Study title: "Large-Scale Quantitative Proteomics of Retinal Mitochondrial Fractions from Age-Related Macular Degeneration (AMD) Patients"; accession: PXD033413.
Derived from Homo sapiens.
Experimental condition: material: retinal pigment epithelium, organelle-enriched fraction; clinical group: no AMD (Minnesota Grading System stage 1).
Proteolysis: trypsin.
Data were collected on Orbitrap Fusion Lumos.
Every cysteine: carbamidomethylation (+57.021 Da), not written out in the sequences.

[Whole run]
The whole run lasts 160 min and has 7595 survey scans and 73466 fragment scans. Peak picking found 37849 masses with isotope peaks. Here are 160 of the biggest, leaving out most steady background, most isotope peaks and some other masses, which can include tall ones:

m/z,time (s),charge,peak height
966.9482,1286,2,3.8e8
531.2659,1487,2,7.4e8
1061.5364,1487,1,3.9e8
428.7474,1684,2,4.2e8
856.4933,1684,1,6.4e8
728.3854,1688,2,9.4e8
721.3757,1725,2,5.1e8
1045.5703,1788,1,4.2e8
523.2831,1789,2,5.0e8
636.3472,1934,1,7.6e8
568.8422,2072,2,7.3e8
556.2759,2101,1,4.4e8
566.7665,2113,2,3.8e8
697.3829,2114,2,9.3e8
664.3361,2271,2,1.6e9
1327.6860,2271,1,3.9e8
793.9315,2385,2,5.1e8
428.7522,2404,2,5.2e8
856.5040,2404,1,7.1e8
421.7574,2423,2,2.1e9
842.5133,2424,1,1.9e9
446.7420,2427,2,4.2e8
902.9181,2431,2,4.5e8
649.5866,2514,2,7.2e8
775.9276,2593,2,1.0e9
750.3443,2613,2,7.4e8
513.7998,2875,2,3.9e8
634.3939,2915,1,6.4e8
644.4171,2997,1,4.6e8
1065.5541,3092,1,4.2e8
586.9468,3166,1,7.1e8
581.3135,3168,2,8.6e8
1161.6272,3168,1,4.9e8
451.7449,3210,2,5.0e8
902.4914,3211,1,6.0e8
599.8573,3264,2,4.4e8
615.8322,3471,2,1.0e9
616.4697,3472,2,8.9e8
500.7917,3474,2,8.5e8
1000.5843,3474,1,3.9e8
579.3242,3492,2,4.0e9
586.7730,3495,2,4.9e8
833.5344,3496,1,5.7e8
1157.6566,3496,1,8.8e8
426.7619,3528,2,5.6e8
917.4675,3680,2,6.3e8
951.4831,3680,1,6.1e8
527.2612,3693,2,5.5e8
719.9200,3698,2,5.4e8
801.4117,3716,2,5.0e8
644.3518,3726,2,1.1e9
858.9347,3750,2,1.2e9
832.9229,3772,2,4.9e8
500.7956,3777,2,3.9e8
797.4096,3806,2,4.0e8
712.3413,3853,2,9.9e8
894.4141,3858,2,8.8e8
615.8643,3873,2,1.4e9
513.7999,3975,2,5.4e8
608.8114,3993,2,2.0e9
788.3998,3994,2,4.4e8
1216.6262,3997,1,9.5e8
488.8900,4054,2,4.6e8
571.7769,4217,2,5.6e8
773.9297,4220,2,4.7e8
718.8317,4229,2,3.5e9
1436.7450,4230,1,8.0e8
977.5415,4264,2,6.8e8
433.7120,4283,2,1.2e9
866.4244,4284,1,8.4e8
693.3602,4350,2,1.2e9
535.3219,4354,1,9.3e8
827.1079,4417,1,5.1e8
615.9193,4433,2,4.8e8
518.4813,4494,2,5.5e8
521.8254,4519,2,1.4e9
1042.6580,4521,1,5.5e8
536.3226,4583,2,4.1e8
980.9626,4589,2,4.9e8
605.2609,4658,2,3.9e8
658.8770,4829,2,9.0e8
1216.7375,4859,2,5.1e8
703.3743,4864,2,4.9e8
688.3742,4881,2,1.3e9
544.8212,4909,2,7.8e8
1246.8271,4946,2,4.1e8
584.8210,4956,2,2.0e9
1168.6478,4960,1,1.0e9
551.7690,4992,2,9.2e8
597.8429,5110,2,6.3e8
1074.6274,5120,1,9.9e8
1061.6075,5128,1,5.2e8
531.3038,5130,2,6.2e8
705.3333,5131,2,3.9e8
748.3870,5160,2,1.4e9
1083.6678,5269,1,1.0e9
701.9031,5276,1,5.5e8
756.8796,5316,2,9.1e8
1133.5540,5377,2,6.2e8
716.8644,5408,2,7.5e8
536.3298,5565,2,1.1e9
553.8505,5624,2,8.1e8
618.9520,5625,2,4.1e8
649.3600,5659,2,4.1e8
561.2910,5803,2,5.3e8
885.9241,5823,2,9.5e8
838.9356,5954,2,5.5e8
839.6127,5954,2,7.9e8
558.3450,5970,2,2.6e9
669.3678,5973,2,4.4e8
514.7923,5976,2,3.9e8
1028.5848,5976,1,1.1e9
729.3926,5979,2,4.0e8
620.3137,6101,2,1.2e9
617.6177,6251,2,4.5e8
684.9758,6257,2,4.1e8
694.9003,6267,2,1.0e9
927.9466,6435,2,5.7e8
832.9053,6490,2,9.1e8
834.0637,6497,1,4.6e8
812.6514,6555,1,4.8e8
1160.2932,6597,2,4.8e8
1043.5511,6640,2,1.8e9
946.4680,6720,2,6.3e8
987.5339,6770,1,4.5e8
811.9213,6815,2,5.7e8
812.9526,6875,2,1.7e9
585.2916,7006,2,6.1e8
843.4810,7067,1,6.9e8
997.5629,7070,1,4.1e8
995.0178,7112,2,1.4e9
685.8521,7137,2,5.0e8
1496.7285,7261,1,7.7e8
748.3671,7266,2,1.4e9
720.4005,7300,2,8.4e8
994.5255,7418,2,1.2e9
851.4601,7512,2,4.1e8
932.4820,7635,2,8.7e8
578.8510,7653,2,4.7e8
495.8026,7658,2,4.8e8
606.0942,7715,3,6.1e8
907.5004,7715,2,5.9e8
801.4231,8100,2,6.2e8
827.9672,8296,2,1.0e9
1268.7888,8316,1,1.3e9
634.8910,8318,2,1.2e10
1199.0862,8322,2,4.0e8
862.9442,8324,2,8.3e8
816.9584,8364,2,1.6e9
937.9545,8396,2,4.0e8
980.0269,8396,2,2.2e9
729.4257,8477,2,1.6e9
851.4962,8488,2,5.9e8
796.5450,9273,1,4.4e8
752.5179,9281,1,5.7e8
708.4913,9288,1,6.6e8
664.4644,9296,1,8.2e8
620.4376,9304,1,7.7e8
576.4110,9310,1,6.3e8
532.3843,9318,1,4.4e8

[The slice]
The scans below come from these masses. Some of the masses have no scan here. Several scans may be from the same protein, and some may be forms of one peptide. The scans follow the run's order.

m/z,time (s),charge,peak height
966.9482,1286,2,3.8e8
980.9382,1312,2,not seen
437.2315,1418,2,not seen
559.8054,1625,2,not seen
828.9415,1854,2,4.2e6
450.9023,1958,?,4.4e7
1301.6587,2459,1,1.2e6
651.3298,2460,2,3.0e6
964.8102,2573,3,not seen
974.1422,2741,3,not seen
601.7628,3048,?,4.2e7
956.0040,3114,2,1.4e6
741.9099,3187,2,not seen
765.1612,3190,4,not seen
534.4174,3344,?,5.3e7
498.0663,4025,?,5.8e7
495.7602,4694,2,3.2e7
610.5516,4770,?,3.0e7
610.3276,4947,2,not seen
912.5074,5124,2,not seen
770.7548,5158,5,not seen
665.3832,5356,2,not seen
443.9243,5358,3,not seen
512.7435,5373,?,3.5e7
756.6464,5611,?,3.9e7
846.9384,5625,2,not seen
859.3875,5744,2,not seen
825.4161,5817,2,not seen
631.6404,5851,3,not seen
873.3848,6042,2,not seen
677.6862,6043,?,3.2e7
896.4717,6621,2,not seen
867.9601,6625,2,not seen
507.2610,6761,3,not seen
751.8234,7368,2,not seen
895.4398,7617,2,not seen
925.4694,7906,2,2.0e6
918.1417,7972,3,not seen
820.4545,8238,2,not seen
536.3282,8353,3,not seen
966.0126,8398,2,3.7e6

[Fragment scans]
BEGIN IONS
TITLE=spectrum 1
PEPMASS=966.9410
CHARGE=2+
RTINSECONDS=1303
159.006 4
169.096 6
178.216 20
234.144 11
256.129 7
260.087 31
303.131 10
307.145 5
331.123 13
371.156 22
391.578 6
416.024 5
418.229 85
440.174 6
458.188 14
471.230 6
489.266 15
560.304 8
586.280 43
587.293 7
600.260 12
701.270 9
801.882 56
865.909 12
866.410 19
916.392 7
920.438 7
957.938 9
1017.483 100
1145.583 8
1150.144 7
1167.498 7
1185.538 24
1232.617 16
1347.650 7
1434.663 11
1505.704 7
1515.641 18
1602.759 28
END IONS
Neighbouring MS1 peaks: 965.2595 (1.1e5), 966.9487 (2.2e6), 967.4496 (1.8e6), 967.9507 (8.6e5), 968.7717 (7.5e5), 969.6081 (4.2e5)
Rank 1: SDGAPASDSKPGSSEAAPSSK
Estimated probability: 99%
Protein: Brain acid soluble protein 1 (BASP1, P80723)
Ions assigned: internal AP at 169.096, y(2) at 234.144, internal PAS at 256.129, b(3) at 260.087, a(4) at 303.131, b(4) at 331.123, internal PASD at 371.156, y(4) at 418.229, internal PASDS at 458.188, y(5) at 489.266, y(6) at 560.304, internal PASDSK at 586.280, b(8) at 701.270, y(17)^2+ at 801.882, y(19)^2+ at 865.909, y(19)^2+ isotope at 866.410, b(10) at 916.392, y(10) at 920.438, parent-H2O^2+ at 957.938, y(11) at 1017.483, y(12) at 1145.583, y(13) at 1232.617, y(14) at 1347.650, y(15) at 1434.663, y(16) at 1505.704, b(17) at 1515.641, y(17) at 1602.759

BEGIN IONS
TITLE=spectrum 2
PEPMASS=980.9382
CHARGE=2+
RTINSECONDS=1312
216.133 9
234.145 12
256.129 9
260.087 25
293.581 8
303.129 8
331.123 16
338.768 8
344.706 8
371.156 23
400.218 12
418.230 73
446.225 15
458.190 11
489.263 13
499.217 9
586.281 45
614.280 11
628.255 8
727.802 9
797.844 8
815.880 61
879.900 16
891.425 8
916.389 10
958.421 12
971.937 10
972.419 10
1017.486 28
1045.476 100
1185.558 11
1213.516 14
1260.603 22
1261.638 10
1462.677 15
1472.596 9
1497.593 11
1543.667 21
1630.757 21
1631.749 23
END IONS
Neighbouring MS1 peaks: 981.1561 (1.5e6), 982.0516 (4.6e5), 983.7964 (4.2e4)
Rank 1: SDGAPASDSKPGS[Formyl]SEAAPSSK
Estimated probability: 20%
Other candidates: SDGAPASDSKPGSS[Formyl]EAAPSSK (20%); none of these (60%)
The site of the modification is ambiguous.
Protein: Brain acid soluble protein 1 (BASP1, P80723), if the peptide is right
Ions assigned for the first candidate: y(2)-H2O at 216.133, y(2) at 234.145, internal PAS at 256.129, b(3) at 260.087, a(4) at 303.129, b(4) at 331.123, internal PASD at 371.156, y(4)-H2O at 400.218, y(4) at 418.230, internal PASDS at 458.190, y(5) at 489.263, b(6) at 499.217, internal PASDSK at 586.281, b(14)-NH3^2+ at 628.255, b(16)-H2O^2+ at 727.802, y(17)^2+ at 815.880, y(19)^2+ at 879.900, b(10) at 916.389, parent-H2O^2+ at 971.937, parent-NH3^2+ at 972.419, y(11) at 1045.476, y(13) at 1260.603, y(15) at 1462.677, b(16) at 1472.596, b(17) at 1543.667, y(17) at 1630.757, y(17) isotope at 1631.749

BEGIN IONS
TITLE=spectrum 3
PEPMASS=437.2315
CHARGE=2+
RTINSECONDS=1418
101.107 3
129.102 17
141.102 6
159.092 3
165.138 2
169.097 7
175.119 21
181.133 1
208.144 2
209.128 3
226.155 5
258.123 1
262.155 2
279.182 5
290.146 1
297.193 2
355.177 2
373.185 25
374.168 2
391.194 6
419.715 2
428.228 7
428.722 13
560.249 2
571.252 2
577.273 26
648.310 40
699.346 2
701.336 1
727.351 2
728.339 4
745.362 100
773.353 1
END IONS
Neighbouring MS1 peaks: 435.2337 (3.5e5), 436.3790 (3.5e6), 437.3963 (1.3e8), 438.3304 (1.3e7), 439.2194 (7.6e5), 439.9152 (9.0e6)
Rank 1: KPAWTDR
Estimated probability: 99%
Protein: Inositol polyphosphate 5-phosphatase K (INPP5K, Q9BT40) (or a close relative)
Ions assigned: a(1) at 101.107, internal PA-CO at 141.102, W immonium at 159.092, internal PA at 169.097, y(1) at 175.119, b(2)-H2O at 208.144, b(2)-NH3 at 209.128, b(2) at 226.155, internal AW at 258.123, b(3)-H2O at 279.182, y(2) at 290.146, b(3) at 297.193, internal PAW at 355.177, y(6)^2+ at 373.185, y(3)-NH3 at 374.168, y(3) at 391.194, parent-H2O^2+ at 428.228, parent-NH3^2+ at 428.722, y(4)-NH3 at 560.249, internal PAWTD at 571.252, y(4) at 577.273, y(5) at 648.310, b(6) at 699.346, y(6)-H2O at 727.351, y(6)-NH3 at 728.339, y(6) at 745.362

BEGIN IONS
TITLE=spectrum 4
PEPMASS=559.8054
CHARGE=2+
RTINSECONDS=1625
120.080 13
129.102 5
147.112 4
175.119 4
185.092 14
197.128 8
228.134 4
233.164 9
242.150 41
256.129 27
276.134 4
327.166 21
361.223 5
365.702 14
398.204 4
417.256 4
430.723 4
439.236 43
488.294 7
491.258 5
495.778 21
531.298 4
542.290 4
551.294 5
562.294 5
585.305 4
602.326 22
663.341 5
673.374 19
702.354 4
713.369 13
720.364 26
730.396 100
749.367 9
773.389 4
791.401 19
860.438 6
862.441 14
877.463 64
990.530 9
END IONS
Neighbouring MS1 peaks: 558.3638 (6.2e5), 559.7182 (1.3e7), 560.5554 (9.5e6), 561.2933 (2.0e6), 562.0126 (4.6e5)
Rank 1: GALFGANANRK
Estimated probability: 99%
Protein: V-type proton ATPase subunit E 1 (ATP6V1E1, P36543)
Ions assigned: F immonium at 120.080, y(1)-H2O at 129.102, y(1) at 147.112, b(3) at 242.150, internal FGA at 276.134, y(7)^2+ at 365.702, y(3) at 417.256, y(8)-NH3^2+ at 430.723, y(8)^2+ at 439.236, y(4) at 488.294, y(9)^2+ at 495.778, y(10)^2+ at 531.298, parent-NH3^2+ at 551.294, y(5)-NH3 at 585.305, y(6) at 673.374, b(8) at 702.354, y(7)-NH3 at 713.369, y(7) at 730.396, y(8)-NH3 at 860.438, y(8) at 877.463

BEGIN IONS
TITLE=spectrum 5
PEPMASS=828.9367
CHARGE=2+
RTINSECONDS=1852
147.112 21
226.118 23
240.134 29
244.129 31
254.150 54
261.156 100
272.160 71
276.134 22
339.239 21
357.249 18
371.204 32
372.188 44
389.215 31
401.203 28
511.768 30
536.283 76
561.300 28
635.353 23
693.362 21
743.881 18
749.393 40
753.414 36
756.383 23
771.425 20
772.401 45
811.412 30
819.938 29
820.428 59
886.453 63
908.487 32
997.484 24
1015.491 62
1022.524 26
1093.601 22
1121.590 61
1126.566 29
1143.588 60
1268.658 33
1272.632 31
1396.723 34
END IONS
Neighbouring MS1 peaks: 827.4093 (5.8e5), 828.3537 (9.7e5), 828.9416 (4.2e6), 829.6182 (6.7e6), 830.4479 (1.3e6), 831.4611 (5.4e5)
Rank 1: IGTLEKEHNVFQNK
Estimated probability: 99%
Protein: Kinectin (KTN1, Q86UP2)
Ions assigned: y(1) at 147.112, y(2)-NH3 at 244.129, b(3)-H2O at 254.150, y(2) at 261.156, b(3) at 272.160, internal FQ at 276.134, y(3)-H2O at 371.204, y(3)-NH3 at 372.188, y(3) at 389.215, internal GTLE at 401.203, b(9)^2+ at 511.768, y(4) at 536.283, b(10)^2+ at 561.300, y(5) at 635.353, y(11)^2+ at 693.362, y(12)^2+ at 743.881, y(6) at 749.393, b(7)-H2O at 753.414, b(7) at 771.425, y(13)^2+ at 772.401, parent-H2O^2+ at 819.938, parent-NH3^2+ at 820.428, y(7) at 886.453, b(8) at 908.487, y(8)-H2O at 997.484, y(8) at 1015.491, b(9) at 1022.524, a(10) at 1093.601, b(10) at 1121.590, y(9)-NH3 at 1126.566, y(9) at 1143.588, b(11) at 1268.658, y(10) at 1272.632, b(12) at 1396.723

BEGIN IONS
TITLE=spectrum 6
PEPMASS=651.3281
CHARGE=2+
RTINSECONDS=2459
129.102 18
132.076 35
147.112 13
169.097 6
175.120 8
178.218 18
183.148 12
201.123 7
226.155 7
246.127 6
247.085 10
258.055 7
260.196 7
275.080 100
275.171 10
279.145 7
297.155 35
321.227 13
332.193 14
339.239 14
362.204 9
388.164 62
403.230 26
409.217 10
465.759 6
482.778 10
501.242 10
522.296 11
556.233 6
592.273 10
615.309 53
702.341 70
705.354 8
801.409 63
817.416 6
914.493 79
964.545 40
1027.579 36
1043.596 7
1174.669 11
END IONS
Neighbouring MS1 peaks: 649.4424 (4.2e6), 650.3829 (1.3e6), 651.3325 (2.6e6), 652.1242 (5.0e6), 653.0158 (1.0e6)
Rank 1: NCIIVSPDAGGAK
Estimated probability: 99%
Protein: Ribose-phosphate pyrophosphokinase 2 (PRPS2, P11908) (or a close relative)
Ions assigned: y(1)-H2O at 129.102, y(1) at 147.112, y(2)-NH3 at 201.123, a(2) at 247.085, b(2)-NH3 at 258.055, b(2) at 275.080, y(3) at 275.171, y(4) at 332.193, b(3) at 388.164, y(5) at 403.230, y(7) at 615.309, y(8) at 702.341, y(9) at 801.409, y(10) at 914.493, y(11) at 1027.579

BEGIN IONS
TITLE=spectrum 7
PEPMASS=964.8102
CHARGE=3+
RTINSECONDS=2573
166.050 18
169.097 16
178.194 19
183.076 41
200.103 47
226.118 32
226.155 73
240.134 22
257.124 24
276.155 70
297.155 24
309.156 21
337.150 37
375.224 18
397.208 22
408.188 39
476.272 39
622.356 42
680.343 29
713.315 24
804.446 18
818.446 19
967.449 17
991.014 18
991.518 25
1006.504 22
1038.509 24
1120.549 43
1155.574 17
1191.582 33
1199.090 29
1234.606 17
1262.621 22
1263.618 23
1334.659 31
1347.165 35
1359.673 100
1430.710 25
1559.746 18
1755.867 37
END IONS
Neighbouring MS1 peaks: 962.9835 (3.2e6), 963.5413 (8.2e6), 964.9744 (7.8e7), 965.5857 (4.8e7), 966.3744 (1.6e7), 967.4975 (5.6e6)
Rank 1: AQGPAASAEEPKPVEAPAANSDQTVTVKE
Estimated probability: 99%
Protein: Brain acid soluble protein 1 (BASP1, P80723)
Ions assigned: internal PA at 169.097, b(2)-NH3 at 183.076, b(2) at 200.103, internal GPA at 226.118, internal PK at 226.155, internal PAA at 240.134, b(3) at 257.124, y(2) at 276.155, internal GPAA at 297.155, b(4)-NH3 at 337.150, y(3) at 375.224, internal PVEA at 397.208, b(5)-NH3 at 408.188, y(4) at 476.272, internal PKPVEA at 622.356, y(13)^2+ at 680.343, y(7) at 804.446, y(19)^2+ at 991.014, y(19)^2+ isotope at 991.518, y(9) at 1006.504, y(10) at 1120.549, y(22)^2+ at 1155.574, y(11) at 1191.582, y(23)^2+ at 1199.090, b(13) at 1234.606, y(12) at 1262.621, y(12) isotope at 1263.618, y(27)^2+ at 1347.165, y(13) at 1359.673, y(14) at 1430.710, y(15) at 1559.746, y(17) at 1755.867

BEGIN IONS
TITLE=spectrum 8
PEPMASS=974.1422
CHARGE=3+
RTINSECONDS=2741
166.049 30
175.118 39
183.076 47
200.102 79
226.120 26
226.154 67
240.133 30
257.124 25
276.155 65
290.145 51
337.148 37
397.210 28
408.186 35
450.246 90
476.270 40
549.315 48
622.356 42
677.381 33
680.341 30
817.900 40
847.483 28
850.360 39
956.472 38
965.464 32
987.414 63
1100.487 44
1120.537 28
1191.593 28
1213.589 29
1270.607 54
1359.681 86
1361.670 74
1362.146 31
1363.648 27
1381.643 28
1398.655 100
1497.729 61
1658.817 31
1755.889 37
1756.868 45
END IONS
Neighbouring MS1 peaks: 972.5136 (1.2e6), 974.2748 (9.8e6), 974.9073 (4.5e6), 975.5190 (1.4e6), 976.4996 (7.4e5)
Rank 1: AQGPAAS[Formyl]AEEPKPVEAPAANSDQTVTVKE
Estimated probability: 35%
Other candidates: none of these (65%)
Protein: Brain acid soluble protein 1 (BASP1, P80723), if the peptide is right
Ions assigned: b(2)-NH3 at 183.076, b(2) at 200.102, internal GPA at 226.120, internal PAA at 240.133, b(3) at 257.124, y(2) at 276.155, b(4)-NH3 at 337.148, internal PVEA at 397.210, b(5)-NH3 at 408.186, y(4) at 476.270, internal PKPVEA at 622.356, y(13)^2+ at 680.341, y(10) at 1120.537, y(11) at 1191.593, y(13) at 1359.681, b(14) at 1361.670, b(17) at 1658.817, y(17) at 1755.889

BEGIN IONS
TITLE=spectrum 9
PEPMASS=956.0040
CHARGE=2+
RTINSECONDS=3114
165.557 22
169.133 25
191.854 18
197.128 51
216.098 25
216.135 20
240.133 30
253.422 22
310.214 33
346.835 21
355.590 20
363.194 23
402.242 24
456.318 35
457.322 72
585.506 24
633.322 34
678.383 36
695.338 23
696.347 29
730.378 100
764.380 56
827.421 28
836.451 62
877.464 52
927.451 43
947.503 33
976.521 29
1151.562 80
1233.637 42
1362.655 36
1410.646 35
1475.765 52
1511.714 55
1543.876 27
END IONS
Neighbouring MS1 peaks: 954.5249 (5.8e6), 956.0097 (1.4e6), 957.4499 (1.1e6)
Rank 1: [Gln->pyro-Glu]-QKPVLEEQVIKESDASK
Estimated probability: 90%
Protein: Kinectin (KTN1, Q86UP2)
Ions assigned: y(2)-H2O at 216.135, b(2) at 240.133, internal PVL at 310.214, b(6) at 678.383, y(7) at 764.380, y(15)^2+ at 836.451, y(8) at 877.464, parent-NH3^2+ at 947.503, y(9) at 976.521, y(11) at 1233.637, y(12) at 1362.655, y(13) at 1475.765

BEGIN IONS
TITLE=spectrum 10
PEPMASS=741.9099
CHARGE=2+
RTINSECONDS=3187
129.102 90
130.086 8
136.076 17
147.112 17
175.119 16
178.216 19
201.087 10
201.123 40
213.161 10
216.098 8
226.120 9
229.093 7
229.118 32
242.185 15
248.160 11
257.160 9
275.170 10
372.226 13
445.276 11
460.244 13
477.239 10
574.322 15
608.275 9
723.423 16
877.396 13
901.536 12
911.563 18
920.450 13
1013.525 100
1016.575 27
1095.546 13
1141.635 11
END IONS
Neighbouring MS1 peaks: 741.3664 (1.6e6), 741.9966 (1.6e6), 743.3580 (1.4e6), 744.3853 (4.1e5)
Rank 1: DLLKPDQVEGIQK
Estimated probability: 99%
Protein: Kinectin (KTN1, Q86UP2)
Ions assigned: y(1)-H2O at 129.102, y(1)-NH3 at 130.086, y(1) at 147.112, a(2) at 201.123, b(2) at 229.118, internal LK at 242.185, y(2)-H2O at 257.160, y(2) at 275.170, y(4) at 445.276, y(5) at 574.322, y(9) at 1013.525, y(10) at 1141.635

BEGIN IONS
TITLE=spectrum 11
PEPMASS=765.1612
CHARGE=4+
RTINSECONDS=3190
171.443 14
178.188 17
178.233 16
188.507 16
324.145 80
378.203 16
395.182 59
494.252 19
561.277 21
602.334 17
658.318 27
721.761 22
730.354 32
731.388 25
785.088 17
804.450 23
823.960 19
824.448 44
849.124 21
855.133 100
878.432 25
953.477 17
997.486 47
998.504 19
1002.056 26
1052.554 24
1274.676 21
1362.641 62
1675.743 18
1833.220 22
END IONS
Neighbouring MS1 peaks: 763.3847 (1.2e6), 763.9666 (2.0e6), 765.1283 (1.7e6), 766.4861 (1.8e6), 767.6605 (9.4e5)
Rank 1: WHAVPPQHTLGSVPGSSIALRPRPGEPGR picked at isotope +1
Estimated probability: 90%
Protein: Chondroitin sulfate proteoglycan 5 (CSPG5, O95196)
Ions assigned: b(2) at 324.145, b(3) at 395.182, b(4) at 494.252, internal PPQHT at 561.277, b(21)^3+ at 731.388, y(16)^2+ at 823.960, y(25)^3+ at 855.133, b(8) at 953.477, y(20)^2+ at 1002.056

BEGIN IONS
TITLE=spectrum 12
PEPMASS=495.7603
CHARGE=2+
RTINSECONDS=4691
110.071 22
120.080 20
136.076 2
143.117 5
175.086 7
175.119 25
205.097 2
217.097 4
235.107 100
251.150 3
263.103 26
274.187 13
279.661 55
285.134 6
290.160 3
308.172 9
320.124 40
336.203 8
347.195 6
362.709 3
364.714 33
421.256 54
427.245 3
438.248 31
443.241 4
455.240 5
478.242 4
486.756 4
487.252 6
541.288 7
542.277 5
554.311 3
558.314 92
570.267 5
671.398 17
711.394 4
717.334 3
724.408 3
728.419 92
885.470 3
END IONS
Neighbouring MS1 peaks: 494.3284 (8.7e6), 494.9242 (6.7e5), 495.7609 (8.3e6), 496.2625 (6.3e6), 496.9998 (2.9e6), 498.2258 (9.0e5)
Rank 1: DFGLHFVR
Estimated probability: 99%
Protein: Inositol polyphosphate 5-phosphatase K (INPP5K, Q9BT40)
Ions assigned: H immonium at 110.071, F immonium at 120.080, y(1) at 175.119, internal FG at 205.097, a(2) at 235.107, internal LH at 251.150, b(2) at 263.103, y(2) at 274.187, y(4)^2+ at 279.661, internal HF at 285.134, internal GLH at 308.172, b(3) at 320.124, y(5)^2+ at 336.203, y(6)^2+ at 364.714, y(3) at 421.256, y(7)^2+ at 438.248, internal FGLH at 455.240, parent-H2O^2+ at 486.756, parent-NH3^2+ at 487.252, y(4)-NH3 at 541.288, y(4) at 558.314, b(5) at 570.267, y(5) at 671.398, y(6)-NH3 at 711.394, b(6) at 717.334, y(6) at 728.419

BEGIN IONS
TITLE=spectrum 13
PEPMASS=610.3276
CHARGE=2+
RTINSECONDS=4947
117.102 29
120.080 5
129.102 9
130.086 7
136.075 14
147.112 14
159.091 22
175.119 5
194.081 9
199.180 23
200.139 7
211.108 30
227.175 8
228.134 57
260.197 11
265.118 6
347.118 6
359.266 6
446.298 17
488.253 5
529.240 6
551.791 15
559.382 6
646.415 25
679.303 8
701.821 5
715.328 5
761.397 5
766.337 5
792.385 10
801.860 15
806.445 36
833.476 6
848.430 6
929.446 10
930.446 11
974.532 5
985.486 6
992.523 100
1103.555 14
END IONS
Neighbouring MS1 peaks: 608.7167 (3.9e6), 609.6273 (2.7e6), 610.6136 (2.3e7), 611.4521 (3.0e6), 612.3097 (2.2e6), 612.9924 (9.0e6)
Rank 1: VQWCSLSVIK
Estimated probability: 99%
Protein: Unconventional myosin-VI (MYO6, Q9UM54)
Ions assigned: y(1)-H2O at 129.102, y(1)-NH3 at 130.086, y(1) at 147.112, W immonium at 159.091, a(2) at 200.139, b(2)-NH3 at 211.108, b(2) at 228.134, y(2) at 260.197, internal WC at 347.118, y(3) at 359.266, y(4) at 446.298, y(8)-NH3^2+ at 488.253, y(9)-H2O^2+ at 551.791, y(5) at 559.382, y(6) at 646.415, y(7) at 806.445, y(8) at 992.523, y(9)-NH3 at 1103.555

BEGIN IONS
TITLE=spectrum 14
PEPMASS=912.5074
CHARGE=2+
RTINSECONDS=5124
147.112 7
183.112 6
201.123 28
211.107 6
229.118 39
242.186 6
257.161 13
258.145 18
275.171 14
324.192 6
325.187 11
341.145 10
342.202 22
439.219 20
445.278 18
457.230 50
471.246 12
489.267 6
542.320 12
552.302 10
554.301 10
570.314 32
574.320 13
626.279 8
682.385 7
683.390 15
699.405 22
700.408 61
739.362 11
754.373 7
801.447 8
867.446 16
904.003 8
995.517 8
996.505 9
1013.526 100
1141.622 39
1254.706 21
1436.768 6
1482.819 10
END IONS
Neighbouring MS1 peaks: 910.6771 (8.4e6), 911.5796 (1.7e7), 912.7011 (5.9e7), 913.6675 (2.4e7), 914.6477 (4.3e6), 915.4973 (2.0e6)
Compared with scan 10, this peptide measures about 341.19 Da heavier. Shared peaks include that scan's y(1), y(2), y(4), y(5), y(9) and y(10). Shifted by that mass: scan 10's b(2) to 570.314 (b(5) here).
Rank 1: EVIDLLKPDQVEGIQK
Estimated probability: 99%
Protein: Kinectin (KTN1, Q86UP2)
Ions assigned: y(1) at 147.112, a(2) at 201.123, b(2)-H2O at 211.107, b(2) at 229.118, internal LK at 242.186, y(2)-H2O at 257.161, y(2)-NH3 at 258.145, y(2) at 275.171, b(3)-H2O at 324.192, internal PDQ at 341.145, b(3) at 342.202, b(4)-H2O at 439.219, y(4) at 445.278, b(4) at 457.230, a(5) at 542.320, b(5)-H2O at 552.302, b(5) at 570.314, y(5) at 574.320, internal PDQVEG at 626.279, y(7) at 801.447, parent-NH3^2+ at 904.003, y(9)-H2O at 995.517, y(9)-NH3 at 996.505, y(9) at 1013.526, y(10) at 1141.622, y(11) at 1254.706, b(13) at 1436.768, y(13) at 1482.819

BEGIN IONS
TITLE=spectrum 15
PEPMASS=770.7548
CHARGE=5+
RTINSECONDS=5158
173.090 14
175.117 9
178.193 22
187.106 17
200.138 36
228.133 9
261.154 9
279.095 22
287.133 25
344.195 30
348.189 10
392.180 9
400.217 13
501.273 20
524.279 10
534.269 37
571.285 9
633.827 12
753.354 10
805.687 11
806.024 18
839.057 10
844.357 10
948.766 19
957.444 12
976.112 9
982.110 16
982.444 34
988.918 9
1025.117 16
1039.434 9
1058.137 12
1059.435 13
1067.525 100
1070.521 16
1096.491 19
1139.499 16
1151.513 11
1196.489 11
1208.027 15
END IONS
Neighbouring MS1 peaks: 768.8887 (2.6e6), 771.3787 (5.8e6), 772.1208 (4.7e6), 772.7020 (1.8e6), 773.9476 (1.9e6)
Rank 1: TANLYDVETSELVHSLTGHDQELTHCCTHPTQR
Estimated probability: 90%
Protein: WD repeat-containing protein 37 (WDR37, Q9Y2I8)
Ions assigned: b(2) at 173.090, y(1) at 175.117, b(3) at 287.133, internal LYD at 392.180, b(4) at 400.217, y(4) at 501.273, y(20)^3+ at 805.687, y(20)^3+ isotope at 806.024, b(18)-NH3^2+ at 957.444, y(25)^3+ at 982.110, y(25)^3+ isotope at 982.444, y(16)^2+ at 988.918, y(26)^3+ at 1025.117, y(17)^2+ at 1039.434, y(27)^3+ at 1058.137, y(8) at 1059.435, y(28)^3+ at 1096.491, y(19)^2+ at 1139.499, y(9) at 1196.489, y(20)^2+ at 1208.027

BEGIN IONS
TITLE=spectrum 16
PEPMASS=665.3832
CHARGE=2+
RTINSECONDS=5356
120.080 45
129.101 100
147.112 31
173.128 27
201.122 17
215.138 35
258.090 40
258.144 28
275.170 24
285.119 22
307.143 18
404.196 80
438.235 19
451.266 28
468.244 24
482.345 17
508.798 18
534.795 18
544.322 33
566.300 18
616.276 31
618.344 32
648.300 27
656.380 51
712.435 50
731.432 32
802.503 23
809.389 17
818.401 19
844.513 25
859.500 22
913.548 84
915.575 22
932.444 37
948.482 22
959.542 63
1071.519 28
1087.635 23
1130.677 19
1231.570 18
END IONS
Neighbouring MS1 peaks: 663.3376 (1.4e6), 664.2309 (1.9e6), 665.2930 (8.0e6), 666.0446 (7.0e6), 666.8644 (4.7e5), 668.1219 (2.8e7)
Rank 1: ELKDLLTELQK
Estimated probability: 99%
Protein: Kinectin (KTN1, Q86UP2)
Ions assigned: y(1)-H2O at 129.101, y(1) at 147.112, a(2) at 215.138, y(2)-NH3 at 258.144, y(2) at 275.170, b(4)-H2O at 468.244, y(9)^2+ at 544.322, y(5) at 618.344, parent-H2O^2+ at 656.380, y(6) at 731.432, y(7) at 844.513, y(8) at 959.542, y(9) at 1087.635

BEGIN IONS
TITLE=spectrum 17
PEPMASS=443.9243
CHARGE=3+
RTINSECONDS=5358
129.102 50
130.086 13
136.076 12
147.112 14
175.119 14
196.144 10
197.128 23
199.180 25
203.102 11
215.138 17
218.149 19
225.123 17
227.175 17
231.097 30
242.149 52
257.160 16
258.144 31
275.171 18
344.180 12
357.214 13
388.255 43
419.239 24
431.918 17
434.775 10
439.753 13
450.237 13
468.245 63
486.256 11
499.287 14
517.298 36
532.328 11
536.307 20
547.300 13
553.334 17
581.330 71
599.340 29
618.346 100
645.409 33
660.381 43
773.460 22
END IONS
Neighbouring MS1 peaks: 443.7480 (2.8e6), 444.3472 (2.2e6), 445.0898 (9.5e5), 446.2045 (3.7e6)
The same neutral mass as scan 16, in a different charge state and at about the same time. Recurring here: that scan's y(1), y(2) and y(5).
Rank 1: ELKDLLTELQK
Estimated probability: 99%
Protein: Kinectin (KTN1, Q86UP2)
Ions assigned: y(1)-H2O at 129.102, y(1)-NH3 at 130.086, y(1) at 147.112, internal LL-CO at 199.180, internal TE-CO at 203.102, a(2) at 215.138, b(2)-H2O at 225.123, internal LL at 227.175, internal TE at 231.097, internal LQ at 242.149, y(2)-H2O at 257.160, y(2)-NH3 at 258.144, y(2) at 275.171, internal LTE at 344.180, y(6)-H2O^2+ at 357.214, y(3) at 388.255, b(4)-H2O at 468.245, b(4) at 486.256, y(4)-H2O at 499.287, y(4) at 517.298, b(5)-H2O at 581.330, b(5) at 599.340, y(5) at 618.346

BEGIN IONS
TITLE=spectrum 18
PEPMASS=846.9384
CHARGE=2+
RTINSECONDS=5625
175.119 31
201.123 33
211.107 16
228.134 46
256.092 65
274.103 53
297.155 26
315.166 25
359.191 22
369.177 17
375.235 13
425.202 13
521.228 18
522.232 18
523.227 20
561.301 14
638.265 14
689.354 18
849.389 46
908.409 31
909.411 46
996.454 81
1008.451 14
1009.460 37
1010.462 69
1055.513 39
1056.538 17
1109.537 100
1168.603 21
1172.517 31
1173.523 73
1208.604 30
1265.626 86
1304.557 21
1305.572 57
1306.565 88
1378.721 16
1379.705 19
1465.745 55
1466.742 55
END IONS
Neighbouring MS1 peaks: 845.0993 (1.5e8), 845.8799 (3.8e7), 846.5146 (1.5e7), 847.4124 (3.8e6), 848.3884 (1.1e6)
Rank 1: VQSLGVLFCQGEVTR
Estimated probability: 99%
Protein: FAD-dependent oxidoreductase domain-containing protein 1 (FOXRED1, Q96CU9)
Ions assigned: y(1) at 175.119, internal SL at 201.123, b(2)-NH3 at 211.107, b(2) at 228.134, b(3)-H2O at 297.155, b(3) at 315.166, y(3) at 375.235, y(7)^2+ at 425.202, y(5) at 561.301, y(6) at 689.354, y(7) at 849.389, y(8) at 996.454, y(9) at 1109.537, y(10) at 1208.604, y(11) at 1265.626, y(12) at 1378.721, y(13) at 1465.745, y(13) isotope at 1466.742

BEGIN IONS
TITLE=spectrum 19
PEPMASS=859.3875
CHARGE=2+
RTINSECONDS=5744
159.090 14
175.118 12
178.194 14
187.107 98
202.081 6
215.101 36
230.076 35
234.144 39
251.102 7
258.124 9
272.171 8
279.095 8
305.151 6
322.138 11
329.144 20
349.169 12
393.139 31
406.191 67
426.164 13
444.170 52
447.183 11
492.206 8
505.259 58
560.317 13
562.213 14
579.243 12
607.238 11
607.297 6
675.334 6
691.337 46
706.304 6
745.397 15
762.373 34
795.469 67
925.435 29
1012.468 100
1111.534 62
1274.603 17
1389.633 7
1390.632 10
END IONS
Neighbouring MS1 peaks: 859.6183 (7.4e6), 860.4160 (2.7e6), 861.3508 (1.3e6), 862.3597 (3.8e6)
Rank 1: DVNDYVSYAWVGDSK
Estimated probability: 99%
Protein: Inositol polyphosphate 5-phosphatase K (INPP5K, Q9BT40)
Ions assigned: W immonium at 159.090, a(2) at 187.107, internal ND-CO at 202.081, b(2) at 215.101, internal ND at 230.076, y(2) at 234.144, internal SY at 251.102, internal AW at 258.124, internal DY at 279.095, internal SYA at 322.138, b(3) at 329.144, y(3) at 349.169, internal NDY at 393.139, y(4) at 406.191, b(4)-H2O at 426.164, b(4) at 444.170, internal VNDY at 492.206, y(5) at 505.259, b(5) at 607.238, y(6) at 691.337, b(6) at 706.304, y(7) at 762.373, y(8) at 925.435, y(9) at 1012.468, y(10) at 1111.534, y(11) at 1274.603, y(12) at 1389.633, y(12) isotope at 1390.632

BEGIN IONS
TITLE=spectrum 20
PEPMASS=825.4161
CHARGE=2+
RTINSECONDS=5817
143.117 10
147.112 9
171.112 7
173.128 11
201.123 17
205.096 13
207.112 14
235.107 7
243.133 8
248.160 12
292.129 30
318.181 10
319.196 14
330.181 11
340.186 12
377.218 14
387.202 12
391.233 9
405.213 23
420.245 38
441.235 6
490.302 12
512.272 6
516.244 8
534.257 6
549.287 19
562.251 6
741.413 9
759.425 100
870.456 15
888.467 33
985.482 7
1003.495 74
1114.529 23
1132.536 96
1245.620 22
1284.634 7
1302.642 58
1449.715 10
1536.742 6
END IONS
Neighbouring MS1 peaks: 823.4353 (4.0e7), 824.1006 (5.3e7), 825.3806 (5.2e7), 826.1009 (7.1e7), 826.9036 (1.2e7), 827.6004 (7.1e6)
Rank 1: LSFGLEDEPLETATK
Estimated probability: 99%
Protein: Erlin-2 (ERLIN2, O94905)
Ions assigned: internal GL-CO at 143.117, y(1) at 147.112, internal GL at 171.112, a(2) at 173.128, b(2) at 201.123, internal FG at 205.096, internal SF-CO at 207.112, internal SF at 235.107, internal LE at 243.133, y(2) at 248.160, internal SFG at 292.129, internal FGL at 318.181, y(3) at 319.196, b(3)-H2O at 330.181, internal EPL at 340.186, a(4) at 377.218, b(4)-H2O at 387.202, b(4) at 405.213, y(4) at 420.245, internal PLET at 441.235, internal PLETA at 512.272, y(5) at 549.287, y(7)-H2O at 741.413, y(7) at 759.425, y(8)-H2O at 870.456, y(8) at 888.467, y(9)-H2O at 985.482, y(9) at 1003.495, y(10)-H2O at 1114.529, y(10) at 1132.536, y(11) at 1245.620, y(12)-H2O at 1284.634, y(12) at 1302.642, y(13) at 1449.715, y(14) at 1536.742

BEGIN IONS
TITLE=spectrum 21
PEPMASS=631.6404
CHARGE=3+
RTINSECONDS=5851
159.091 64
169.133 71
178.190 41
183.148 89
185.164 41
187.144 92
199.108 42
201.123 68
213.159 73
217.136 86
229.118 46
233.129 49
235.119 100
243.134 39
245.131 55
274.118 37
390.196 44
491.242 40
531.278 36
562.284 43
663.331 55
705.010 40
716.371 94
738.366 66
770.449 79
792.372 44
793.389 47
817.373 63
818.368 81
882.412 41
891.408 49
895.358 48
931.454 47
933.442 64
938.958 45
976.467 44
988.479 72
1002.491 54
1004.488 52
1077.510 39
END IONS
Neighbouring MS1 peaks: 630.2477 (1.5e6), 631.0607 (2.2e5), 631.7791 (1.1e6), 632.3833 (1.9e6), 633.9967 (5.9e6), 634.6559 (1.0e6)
Compared with scan 20, the neutral mass is about 243.08 Da heavier. Shared peaks include scan 20's b(2). Moved by the same mass: scan 20's y(1) to 390.196 (y(3) here), y(2) to 491.242 (y(4) here), y(3) to 562.284 (y(5) here), y(4) to 663.331 (y(6) here), y(5) to 792.372 (y(7) here).
Rank 1: LSFGLEDEPLETATKEN
Estimated probability: 99%
Protein: Erlin-2 (ERLIN2, O94905)
Ions assigned: b(2) at 201.123, y(3) at 390.196, y(4) at 491.242, y(5) at 562.284, y(6) at 663.331, y(7) at 792.372, b(8) at 891.408, y(9) at 1002.491

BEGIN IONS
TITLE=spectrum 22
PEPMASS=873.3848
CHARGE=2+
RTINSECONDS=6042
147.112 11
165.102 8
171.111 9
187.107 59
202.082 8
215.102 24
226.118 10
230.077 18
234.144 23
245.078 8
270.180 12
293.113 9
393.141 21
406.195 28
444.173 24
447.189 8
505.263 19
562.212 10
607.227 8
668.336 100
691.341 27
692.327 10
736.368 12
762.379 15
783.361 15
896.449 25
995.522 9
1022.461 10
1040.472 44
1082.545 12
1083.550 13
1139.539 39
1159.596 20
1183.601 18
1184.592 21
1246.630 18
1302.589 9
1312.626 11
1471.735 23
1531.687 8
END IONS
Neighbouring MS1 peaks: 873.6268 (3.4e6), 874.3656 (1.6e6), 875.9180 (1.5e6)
Against scan 19, the neutral mass is about 27.99 Da heavier. The peaks in common include that scan's b(2), b(4), b(5), y(2), y(4), y(5), y(6) and y(7). Shifted by that mass: scan 19's y(9) to 1040.472, y(10) to 1139.539, y(11) to 1302.589.
Rank 1: DVNDYVS[Formyl]YAWVGDSK
Estimated probability: 90%
Protein: Inositol polyphosphate 5-phosphatase K (INPP5K, Q9BT40)
Ions assigned: y(1) at 147.112, a(2) at 187.107, internal ND-CO at 202.082, b(2) at 215.102, internal ND at 230.077, y(2) at 234.144, internal NDY at 393.141, y(4) at 406.195, b(4) at 444.173, y(5) at 505.263, b(5) at 607.227, y(6) at 691.341, y(7) at 762.379, y(9)-H2O at 1022.461, y(9) at 1040.472, y(10) at 1139.539, y(11) at 1302.589, y(13) at 1531.687

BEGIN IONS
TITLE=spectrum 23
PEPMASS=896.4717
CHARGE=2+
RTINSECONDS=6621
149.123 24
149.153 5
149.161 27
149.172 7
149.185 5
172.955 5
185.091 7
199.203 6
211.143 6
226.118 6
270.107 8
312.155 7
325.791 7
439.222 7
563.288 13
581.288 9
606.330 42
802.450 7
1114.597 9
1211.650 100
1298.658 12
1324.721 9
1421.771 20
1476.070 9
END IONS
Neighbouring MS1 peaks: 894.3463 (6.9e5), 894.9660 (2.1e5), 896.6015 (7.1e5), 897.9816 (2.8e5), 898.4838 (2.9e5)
Rank 1: GPDTPIPPASHFSLSLR
Estimated probability: 90%
Protein: Inositol polyphosphate 5-phosphatase K (INPP5K, Q9BT40)
Ions assigned: internal PI at 211.143, b(3) at 270.107, b(6)-H2O at 563.288, b(6) at 581.288, y(11)^2+ at 606.330, y(10) at 1114.597, y(11) at 1211.650, y(12) at 1324.721, y(13) at 1421.771

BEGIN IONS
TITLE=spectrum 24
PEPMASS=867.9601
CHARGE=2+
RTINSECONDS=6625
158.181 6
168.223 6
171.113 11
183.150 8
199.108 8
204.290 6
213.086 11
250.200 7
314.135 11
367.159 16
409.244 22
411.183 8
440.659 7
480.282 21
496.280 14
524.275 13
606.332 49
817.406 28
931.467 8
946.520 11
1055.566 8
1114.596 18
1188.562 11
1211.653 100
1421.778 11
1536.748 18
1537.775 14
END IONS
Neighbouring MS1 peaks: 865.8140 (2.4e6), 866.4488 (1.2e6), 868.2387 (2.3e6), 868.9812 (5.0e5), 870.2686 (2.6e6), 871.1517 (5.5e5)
Against scan 23, the neutral mass is about 57.02 Da lighter. Recurring here: that scan's y(10), y(11), y(11)^2+ and y(13). Shifted by that mass: that scan's b(3) to 213.086 (b(2) here), b(6) to 524.275 (b(5) here).
Rank 1: PDTPIPPASHFSLSLR
Estimated probability: 90%
Protein: Inositol polyphosphate 5-phosphatase K (INPP5K, Q9BT40)
Ions assigned: internal TP-CO at 171.113, internal TP at 199.108, b(2) at 213.086, b(3) at 314.135, internal TPIP at 409.244, b(4) at 411.183, a(5) at 496.280, b(5) at 524.275, y(11)^2+ at 606.332, y(8) at 946.520, y(10) at 1114.596, y(11) at 1211.653, y(13) at 1421.778

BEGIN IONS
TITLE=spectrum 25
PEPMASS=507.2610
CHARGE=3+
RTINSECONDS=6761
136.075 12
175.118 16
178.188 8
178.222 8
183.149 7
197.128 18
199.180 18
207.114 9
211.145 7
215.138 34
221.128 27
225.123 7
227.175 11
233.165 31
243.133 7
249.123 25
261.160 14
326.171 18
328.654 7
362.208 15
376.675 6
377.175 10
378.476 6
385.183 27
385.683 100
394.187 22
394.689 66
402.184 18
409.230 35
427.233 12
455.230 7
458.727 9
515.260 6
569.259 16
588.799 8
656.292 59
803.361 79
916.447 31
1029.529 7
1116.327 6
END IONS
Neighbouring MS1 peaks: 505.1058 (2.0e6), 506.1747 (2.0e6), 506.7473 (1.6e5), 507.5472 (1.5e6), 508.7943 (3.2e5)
Rank 1: ELTFLLFSCPHR
Estimated probability: 99%
Protein: IgG receptor FcRn large subunit p51 (FCGRT, P55899)
Ions assigned: y(1) at 175.118, internal LL-CO at 199.180, a(2) at 215.138, internal TF-CO at 221.128, b(2)-H2O at 225.123, internal LL at 227.175, internal FL-CO at 233.165, b(2) at 243.133, internal TF at 249.123, internal FL at 261.160, b(3)-H2O at 326.171, y(5)^2+ at 328.654, internal LTF at 362.208, y(6)^2+ at 402.184, y(3) at 409.230, y(7)^2+ at 458.727, y(4) at 569.259, y(9)^2+ at 588.799, y(5) at 656.292, y(6) at 803.361, y(7) at 916.447, y(8) at 1029.529

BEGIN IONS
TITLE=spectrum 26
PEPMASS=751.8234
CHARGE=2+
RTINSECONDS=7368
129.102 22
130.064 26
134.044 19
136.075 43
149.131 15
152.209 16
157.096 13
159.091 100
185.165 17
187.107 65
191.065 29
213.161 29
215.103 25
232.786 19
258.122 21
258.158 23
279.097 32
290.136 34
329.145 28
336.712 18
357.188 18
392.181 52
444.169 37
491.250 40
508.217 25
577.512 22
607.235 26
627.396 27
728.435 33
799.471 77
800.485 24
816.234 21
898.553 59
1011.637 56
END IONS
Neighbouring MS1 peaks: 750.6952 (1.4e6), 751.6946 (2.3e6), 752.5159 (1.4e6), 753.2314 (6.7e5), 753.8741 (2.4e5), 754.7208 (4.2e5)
Relative to scan 19, this peptide measures about 215.13 Da lighter. Shared peaks include that scan's b(2), b(3), b(4) and b(5). Shifted by that mass: that scan's y(3) to 134.044 (y(1) here), y(4) to 191.065 (y(2) here), y(5) to 290.136 (y(3) here).
Rank 1: DVNDYVSYAWVGD
Estimated probability: 99%
Protein: Inositol polyphosphate 5-phosphatase K (INPP5K, Q9BT40)
Ions assigned: y(1) at 134.044, Y immonium at 136.075, W immonium at 159.091, a(2) at 187.107, y(2) at 191.065, b(2) at 215.103, y(3) at 290.136, b(3) at 329.145, internal AWV at 357.188, b(4) at 444.169, internal SYAW at 508.217, b(5) at 607.235

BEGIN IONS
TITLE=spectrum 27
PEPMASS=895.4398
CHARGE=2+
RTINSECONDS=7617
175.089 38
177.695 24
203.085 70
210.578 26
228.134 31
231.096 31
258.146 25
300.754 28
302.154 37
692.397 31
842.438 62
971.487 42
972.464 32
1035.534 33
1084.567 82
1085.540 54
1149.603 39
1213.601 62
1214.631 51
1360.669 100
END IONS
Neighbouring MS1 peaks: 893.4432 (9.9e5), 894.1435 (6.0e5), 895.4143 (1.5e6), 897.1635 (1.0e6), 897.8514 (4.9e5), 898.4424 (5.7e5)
Rank 1: MAVQFELEDLNLRPD
Estimated probability: 99%
Protein: Mitochondrial-processing peptidase subunit alpha (PMPCA, Q10713)
Ions assigned: a(2) at 175.089, b(2) at 203.085, internal VQ at 228.134, y(2) at 231.096, b(3) at 302.154, y(7) at 842.438, y(8) at 971.487, y(9) at 1084.567, y(10) at 1213.601, y(11) at 1360.669

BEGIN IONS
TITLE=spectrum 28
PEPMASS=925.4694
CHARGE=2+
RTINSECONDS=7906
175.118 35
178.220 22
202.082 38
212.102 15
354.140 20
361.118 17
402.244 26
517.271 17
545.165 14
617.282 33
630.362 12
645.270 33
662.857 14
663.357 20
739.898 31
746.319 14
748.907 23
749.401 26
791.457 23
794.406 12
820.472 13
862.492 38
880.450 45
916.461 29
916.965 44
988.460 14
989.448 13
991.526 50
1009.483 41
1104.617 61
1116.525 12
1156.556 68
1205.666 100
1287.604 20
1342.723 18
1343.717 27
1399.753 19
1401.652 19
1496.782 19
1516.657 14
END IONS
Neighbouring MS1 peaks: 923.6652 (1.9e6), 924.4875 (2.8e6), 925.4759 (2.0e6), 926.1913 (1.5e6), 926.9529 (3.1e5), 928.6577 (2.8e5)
Rank 1: [Gln->pyro-Glu]-QQNPGHTLEAGWFLLR
Estimated probability: 99%
Protein: N-acylglucosamine 2-epimerase (RENBP, P51606)
Ions assigned: y(1) at 175.118, a(2) at 212.102, b(3) at 354.140, a(6) at 617.282, b(6) at 645.270, y(11)-H2O^2+ at 662.857, y(11)-NH3^2+ at 663.357, y(13)-H2O^2+ at 739.898, b(7) at 746.319, y(13)^2+ at 748.907, y(6) at 791.457, y(7) at 862.492, parent-H2O^2+ at 916.461, parent-NH3^2+ at 916.965, b(9) at 988.460, y(8) at 991.526, y(9) at 1104.617, b(11) at 1116.525, y(10) at 1205.666, y(11) at 1342.723, y(11) isotope at 1343.717, y(12) at 1399.753, y(13) at 1496.782

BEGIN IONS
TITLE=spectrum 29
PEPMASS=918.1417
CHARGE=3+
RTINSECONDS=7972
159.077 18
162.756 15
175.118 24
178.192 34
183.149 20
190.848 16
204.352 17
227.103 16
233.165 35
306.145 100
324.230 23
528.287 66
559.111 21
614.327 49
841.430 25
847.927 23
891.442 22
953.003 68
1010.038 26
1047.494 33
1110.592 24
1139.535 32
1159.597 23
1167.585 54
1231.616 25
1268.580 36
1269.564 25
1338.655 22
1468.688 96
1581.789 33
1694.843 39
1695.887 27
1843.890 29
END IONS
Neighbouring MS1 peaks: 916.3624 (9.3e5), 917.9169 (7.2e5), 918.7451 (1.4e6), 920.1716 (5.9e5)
Rank 1: SAFINSDLPIIISIENHCSLPQQR
Estimated probability: 99%
Protein: 1-phosphatidylinositol 4,5-bisphosphate phosphodiesterase epsilon-1 (PLCE1, Q9P212)
Ions assigned: b(2) at 159.077, y(1) at 175.118, b(3) at 306.145, internal LPI at 324.230, y(4) at 528.287, y(14)^2+ at 847.927, y(16)^2+ at 953.003, y(19)^2+ at 1110.592, y(9) at 1139.535, y(20)^2+ at 1167.585, y(10) at 1268.580, y(12) at 1468.688, y(13) at 1581.789, y(14) at 1694.843

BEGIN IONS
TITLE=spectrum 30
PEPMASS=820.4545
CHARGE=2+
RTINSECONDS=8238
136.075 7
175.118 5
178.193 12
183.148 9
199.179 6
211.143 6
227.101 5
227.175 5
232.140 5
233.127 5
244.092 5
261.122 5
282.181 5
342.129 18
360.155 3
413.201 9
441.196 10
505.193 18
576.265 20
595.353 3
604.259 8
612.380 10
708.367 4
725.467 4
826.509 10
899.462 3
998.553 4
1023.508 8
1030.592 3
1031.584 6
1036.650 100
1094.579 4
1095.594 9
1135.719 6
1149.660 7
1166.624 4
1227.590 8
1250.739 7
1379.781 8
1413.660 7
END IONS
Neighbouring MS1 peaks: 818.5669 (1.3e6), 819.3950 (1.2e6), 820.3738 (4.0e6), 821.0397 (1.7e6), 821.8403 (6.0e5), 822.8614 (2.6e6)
Rank 1: YPEDVPITLPNLLR
Estimated probability: 99%
Protein: Thioredoxin domain-containing protein 11 (TXNDC11, Q6PKC3)
Ions assigned: Y immonium at 136.075, y(1) at 175.118, internal PI-CO at 183.148, internal LL-CO at 199.179, internal PI at 211.143, internal PE at 227.101, internal LL at 227.175, a(2) at 233.127, b(2) at 261.122, internal PED at 342.129, internal PEDV at 441.196, b(4) at 505.193, a(5) at 576.265, y(5)-NH3 at 595.353, b(5) at 604.259, y(5) at 612.380, y(6) at 725.467, y(7) at 826.509, y(9) at 1036.650, y(10) at 1135.719, y(11) at 1250.739, y(12) at 1379.781

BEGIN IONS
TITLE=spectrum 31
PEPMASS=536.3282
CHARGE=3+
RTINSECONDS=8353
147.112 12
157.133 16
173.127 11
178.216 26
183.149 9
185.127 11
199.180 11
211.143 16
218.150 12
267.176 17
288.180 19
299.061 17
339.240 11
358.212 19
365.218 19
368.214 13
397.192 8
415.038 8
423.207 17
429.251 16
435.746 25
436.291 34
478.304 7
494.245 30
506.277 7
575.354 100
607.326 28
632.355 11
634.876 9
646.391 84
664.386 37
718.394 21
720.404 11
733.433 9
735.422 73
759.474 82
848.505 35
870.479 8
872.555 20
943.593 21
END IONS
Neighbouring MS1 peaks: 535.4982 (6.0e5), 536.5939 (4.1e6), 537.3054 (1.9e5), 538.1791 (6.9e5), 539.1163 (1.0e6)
Rank 1: KIPPPMAIIAPLFAK
Estimated probability: 99%
Protein: Visual pigment-like receptor peropsin (RRH, O14718)
Ions assigned: y(1) at 147.112, internal AI-CO at 157.133, internal IP-CO at 183.149, internal AI at 185.127, internal IP at 211.143, y(2) at 218.150, b(5)^2+ at 267.176, y(5)^2+ at 288.180, b(3) at 339.240, internal PLF at 358.212, y(3) at 365.218, b(7)^2+ at 368.214, internal PPMA at 397.192, internal PPPM at 423.207, internal MAII at 429.251, b(4) at 436.291, y(4) at 478.304, internal PPPMA at 494.245, y(5) at 575.354, internal PPPMAI at 607.326, y(12)^2+ at 634.876, y(6) at 646.391, b(6) at 664.386, b(7)-NH3 at 718.394, b(7) at 735.422, y(7) at 759.474, b(8) at 848.505, y(8) at 872.555, y(9) at 943.593

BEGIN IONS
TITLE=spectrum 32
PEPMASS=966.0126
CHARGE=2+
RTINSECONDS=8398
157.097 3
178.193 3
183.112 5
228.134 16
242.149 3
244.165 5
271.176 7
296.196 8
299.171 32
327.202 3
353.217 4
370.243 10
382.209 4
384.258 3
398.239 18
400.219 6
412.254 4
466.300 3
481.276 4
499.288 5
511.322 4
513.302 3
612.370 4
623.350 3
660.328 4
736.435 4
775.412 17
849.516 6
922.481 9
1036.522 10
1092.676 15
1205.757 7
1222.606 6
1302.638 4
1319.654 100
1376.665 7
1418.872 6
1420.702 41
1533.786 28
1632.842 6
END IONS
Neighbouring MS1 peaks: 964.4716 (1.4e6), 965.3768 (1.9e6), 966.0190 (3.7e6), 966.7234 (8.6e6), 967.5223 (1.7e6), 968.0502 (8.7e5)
Rank 1: GVAAVITPWNFPSAMITR
Estimated probability: 99%
Protein: Succinate-semialdehyde dehydrogenase, mitochondrial (ALDH5A1, P51649)
Ions assigned: b(2) at 157.097, b(3) at 228.134, internal VAA at 242.149, a(4) at 271.176, b(4) at 299.171, a(5) at 370.243, b(5) at 398.239, b(6) at 511.322, b(7) at 612.370, y(11)^2+ at 660.328, y(7) at 775.412, y(8) at 922.481, y(9) at 1036.522, y(10) at 1222.606, y(11)-NH3 at 1302.638, y(11) at 1319.654, y(12) at 1420.702, y(13) at 1533.786, y(14) at 1632.842

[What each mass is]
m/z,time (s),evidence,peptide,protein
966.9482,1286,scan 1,SDGAPASDSKPGSSEAAPSSK,BASP1
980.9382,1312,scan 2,SDGAPASDSKPGS[Formyl]SEAAPSSK (only a guess),"BASP1, if the peptide is right"
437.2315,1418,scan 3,KPAWTDR,INPP5K (or a close relative)
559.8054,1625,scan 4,GALFGANANRK,ATP6V1E1
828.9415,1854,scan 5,IGTLEKEHNVFQNK,KTN1
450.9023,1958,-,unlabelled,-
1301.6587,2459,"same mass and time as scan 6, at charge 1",NCIIVSPDAGGAK,PRPS2 (or a close relative)
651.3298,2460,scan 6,NCIIVSPDAGGAK,PRPS2 (or a close relative)
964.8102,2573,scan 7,AQGPAASAEEPKPVEAPAANSDQTVTVKE,BASP1
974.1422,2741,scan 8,AQGPAAS[Formyl]AEEPKPVEAPAANSDQTVTVKE (only a guess),"BASP1, if the peptide is right"
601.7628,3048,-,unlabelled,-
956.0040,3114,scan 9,[Gln->pyro-Glu]-QKPVLEEQVIKESDASK,KTN1
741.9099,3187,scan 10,DLLKPDQVEGIQK,KTN1
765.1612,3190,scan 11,WHAVPPQHTLGSVPGSSIALRPRPGEPGR picked at isotope +1,CSPG5
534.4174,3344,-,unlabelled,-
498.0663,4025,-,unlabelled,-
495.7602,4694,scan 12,DFGLHFVR,INPP5K
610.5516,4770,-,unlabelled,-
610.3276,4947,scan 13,VQWCSLSVIK,MYO6
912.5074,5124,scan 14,EVIDLLKPDQVEGIQK,KTN1
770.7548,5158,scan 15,TANLYDVETSELVHSLTGHDQELTHCCTHPTQR,WDR37
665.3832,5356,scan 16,ELKDLLTELQK,KTN1
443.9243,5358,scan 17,ELKDLLTELQK,KTN1
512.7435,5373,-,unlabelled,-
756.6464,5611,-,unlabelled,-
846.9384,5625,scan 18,VQSLGVLFCQGEVTR,FOXRED1
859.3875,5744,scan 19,DVNDYVSYAWVGDSK,INPP5K
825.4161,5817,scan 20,LSFGLEDEPLETATK,ERLIN2
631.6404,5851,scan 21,LSFGLEDEPLETATKEN,ERLIN2
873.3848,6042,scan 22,DVNDYVS[Formyl]YAWVGDSK,INPP5K
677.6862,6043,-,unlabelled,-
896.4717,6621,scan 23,GPDTPIPPASHFSLSLR,INPP5K
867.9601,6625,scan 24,PDTPIPPASHFSLSLR,INPP5K
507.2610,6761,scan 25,ELTFLLFSCPHR,FCGRT
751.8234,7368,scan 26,DVNDYVSYAWVGD,INPP5K
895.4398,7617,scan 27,MAVQFELEDLNLRPD,PMPCA
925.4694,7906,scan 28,[Gln->pyro-Glu]-QQNPGHTLEAGWFLLR,RENBP
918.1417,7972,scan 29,SAFINSDLPIIISIENHCSLPQQR,PLCE1
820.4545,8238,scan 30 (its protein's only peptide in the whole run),YPEDVPITLPNLLR,TXNDC11 (rests on one peptide)
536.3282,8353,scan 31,KIPPPMAIIAPLFAK,RRH
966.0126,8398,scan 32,GVAAVITPWNFPSAMITR,ALDH5A1

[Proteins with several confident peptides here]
- Scans 1 and 7: 2 peptides of Brain acid soluble protein 1 (BASP1, P80723). These scans cover residues 164-184 and 199-227 of its 227 residues. Scans 2 and 8 may belong here too.
- Scans 3, 12, 19, 22, 23, 24 and 26: 6 peptides of Inositol polyphosphate 5-phosphatase K (INPP5K, Q9BT40). These scans cover residues 199-206, 264-270, 282-298 and 372-386 of its 448 residues. 1 of the peptides could also come from a close relative.
- Scans 5, 9, 10, 14, 16 and 17: 5 peptides of Kinectin (KTN1, Q86UP2). These scans cover residues 121-137, 250-265, 380-393 and 1229-1239 of its 1357 residues.
- Scans 20 and 21: 2 peptides of Erlin-2 (ERLIN2, O94905). These scans cover residues 323-339 of its 339 residues.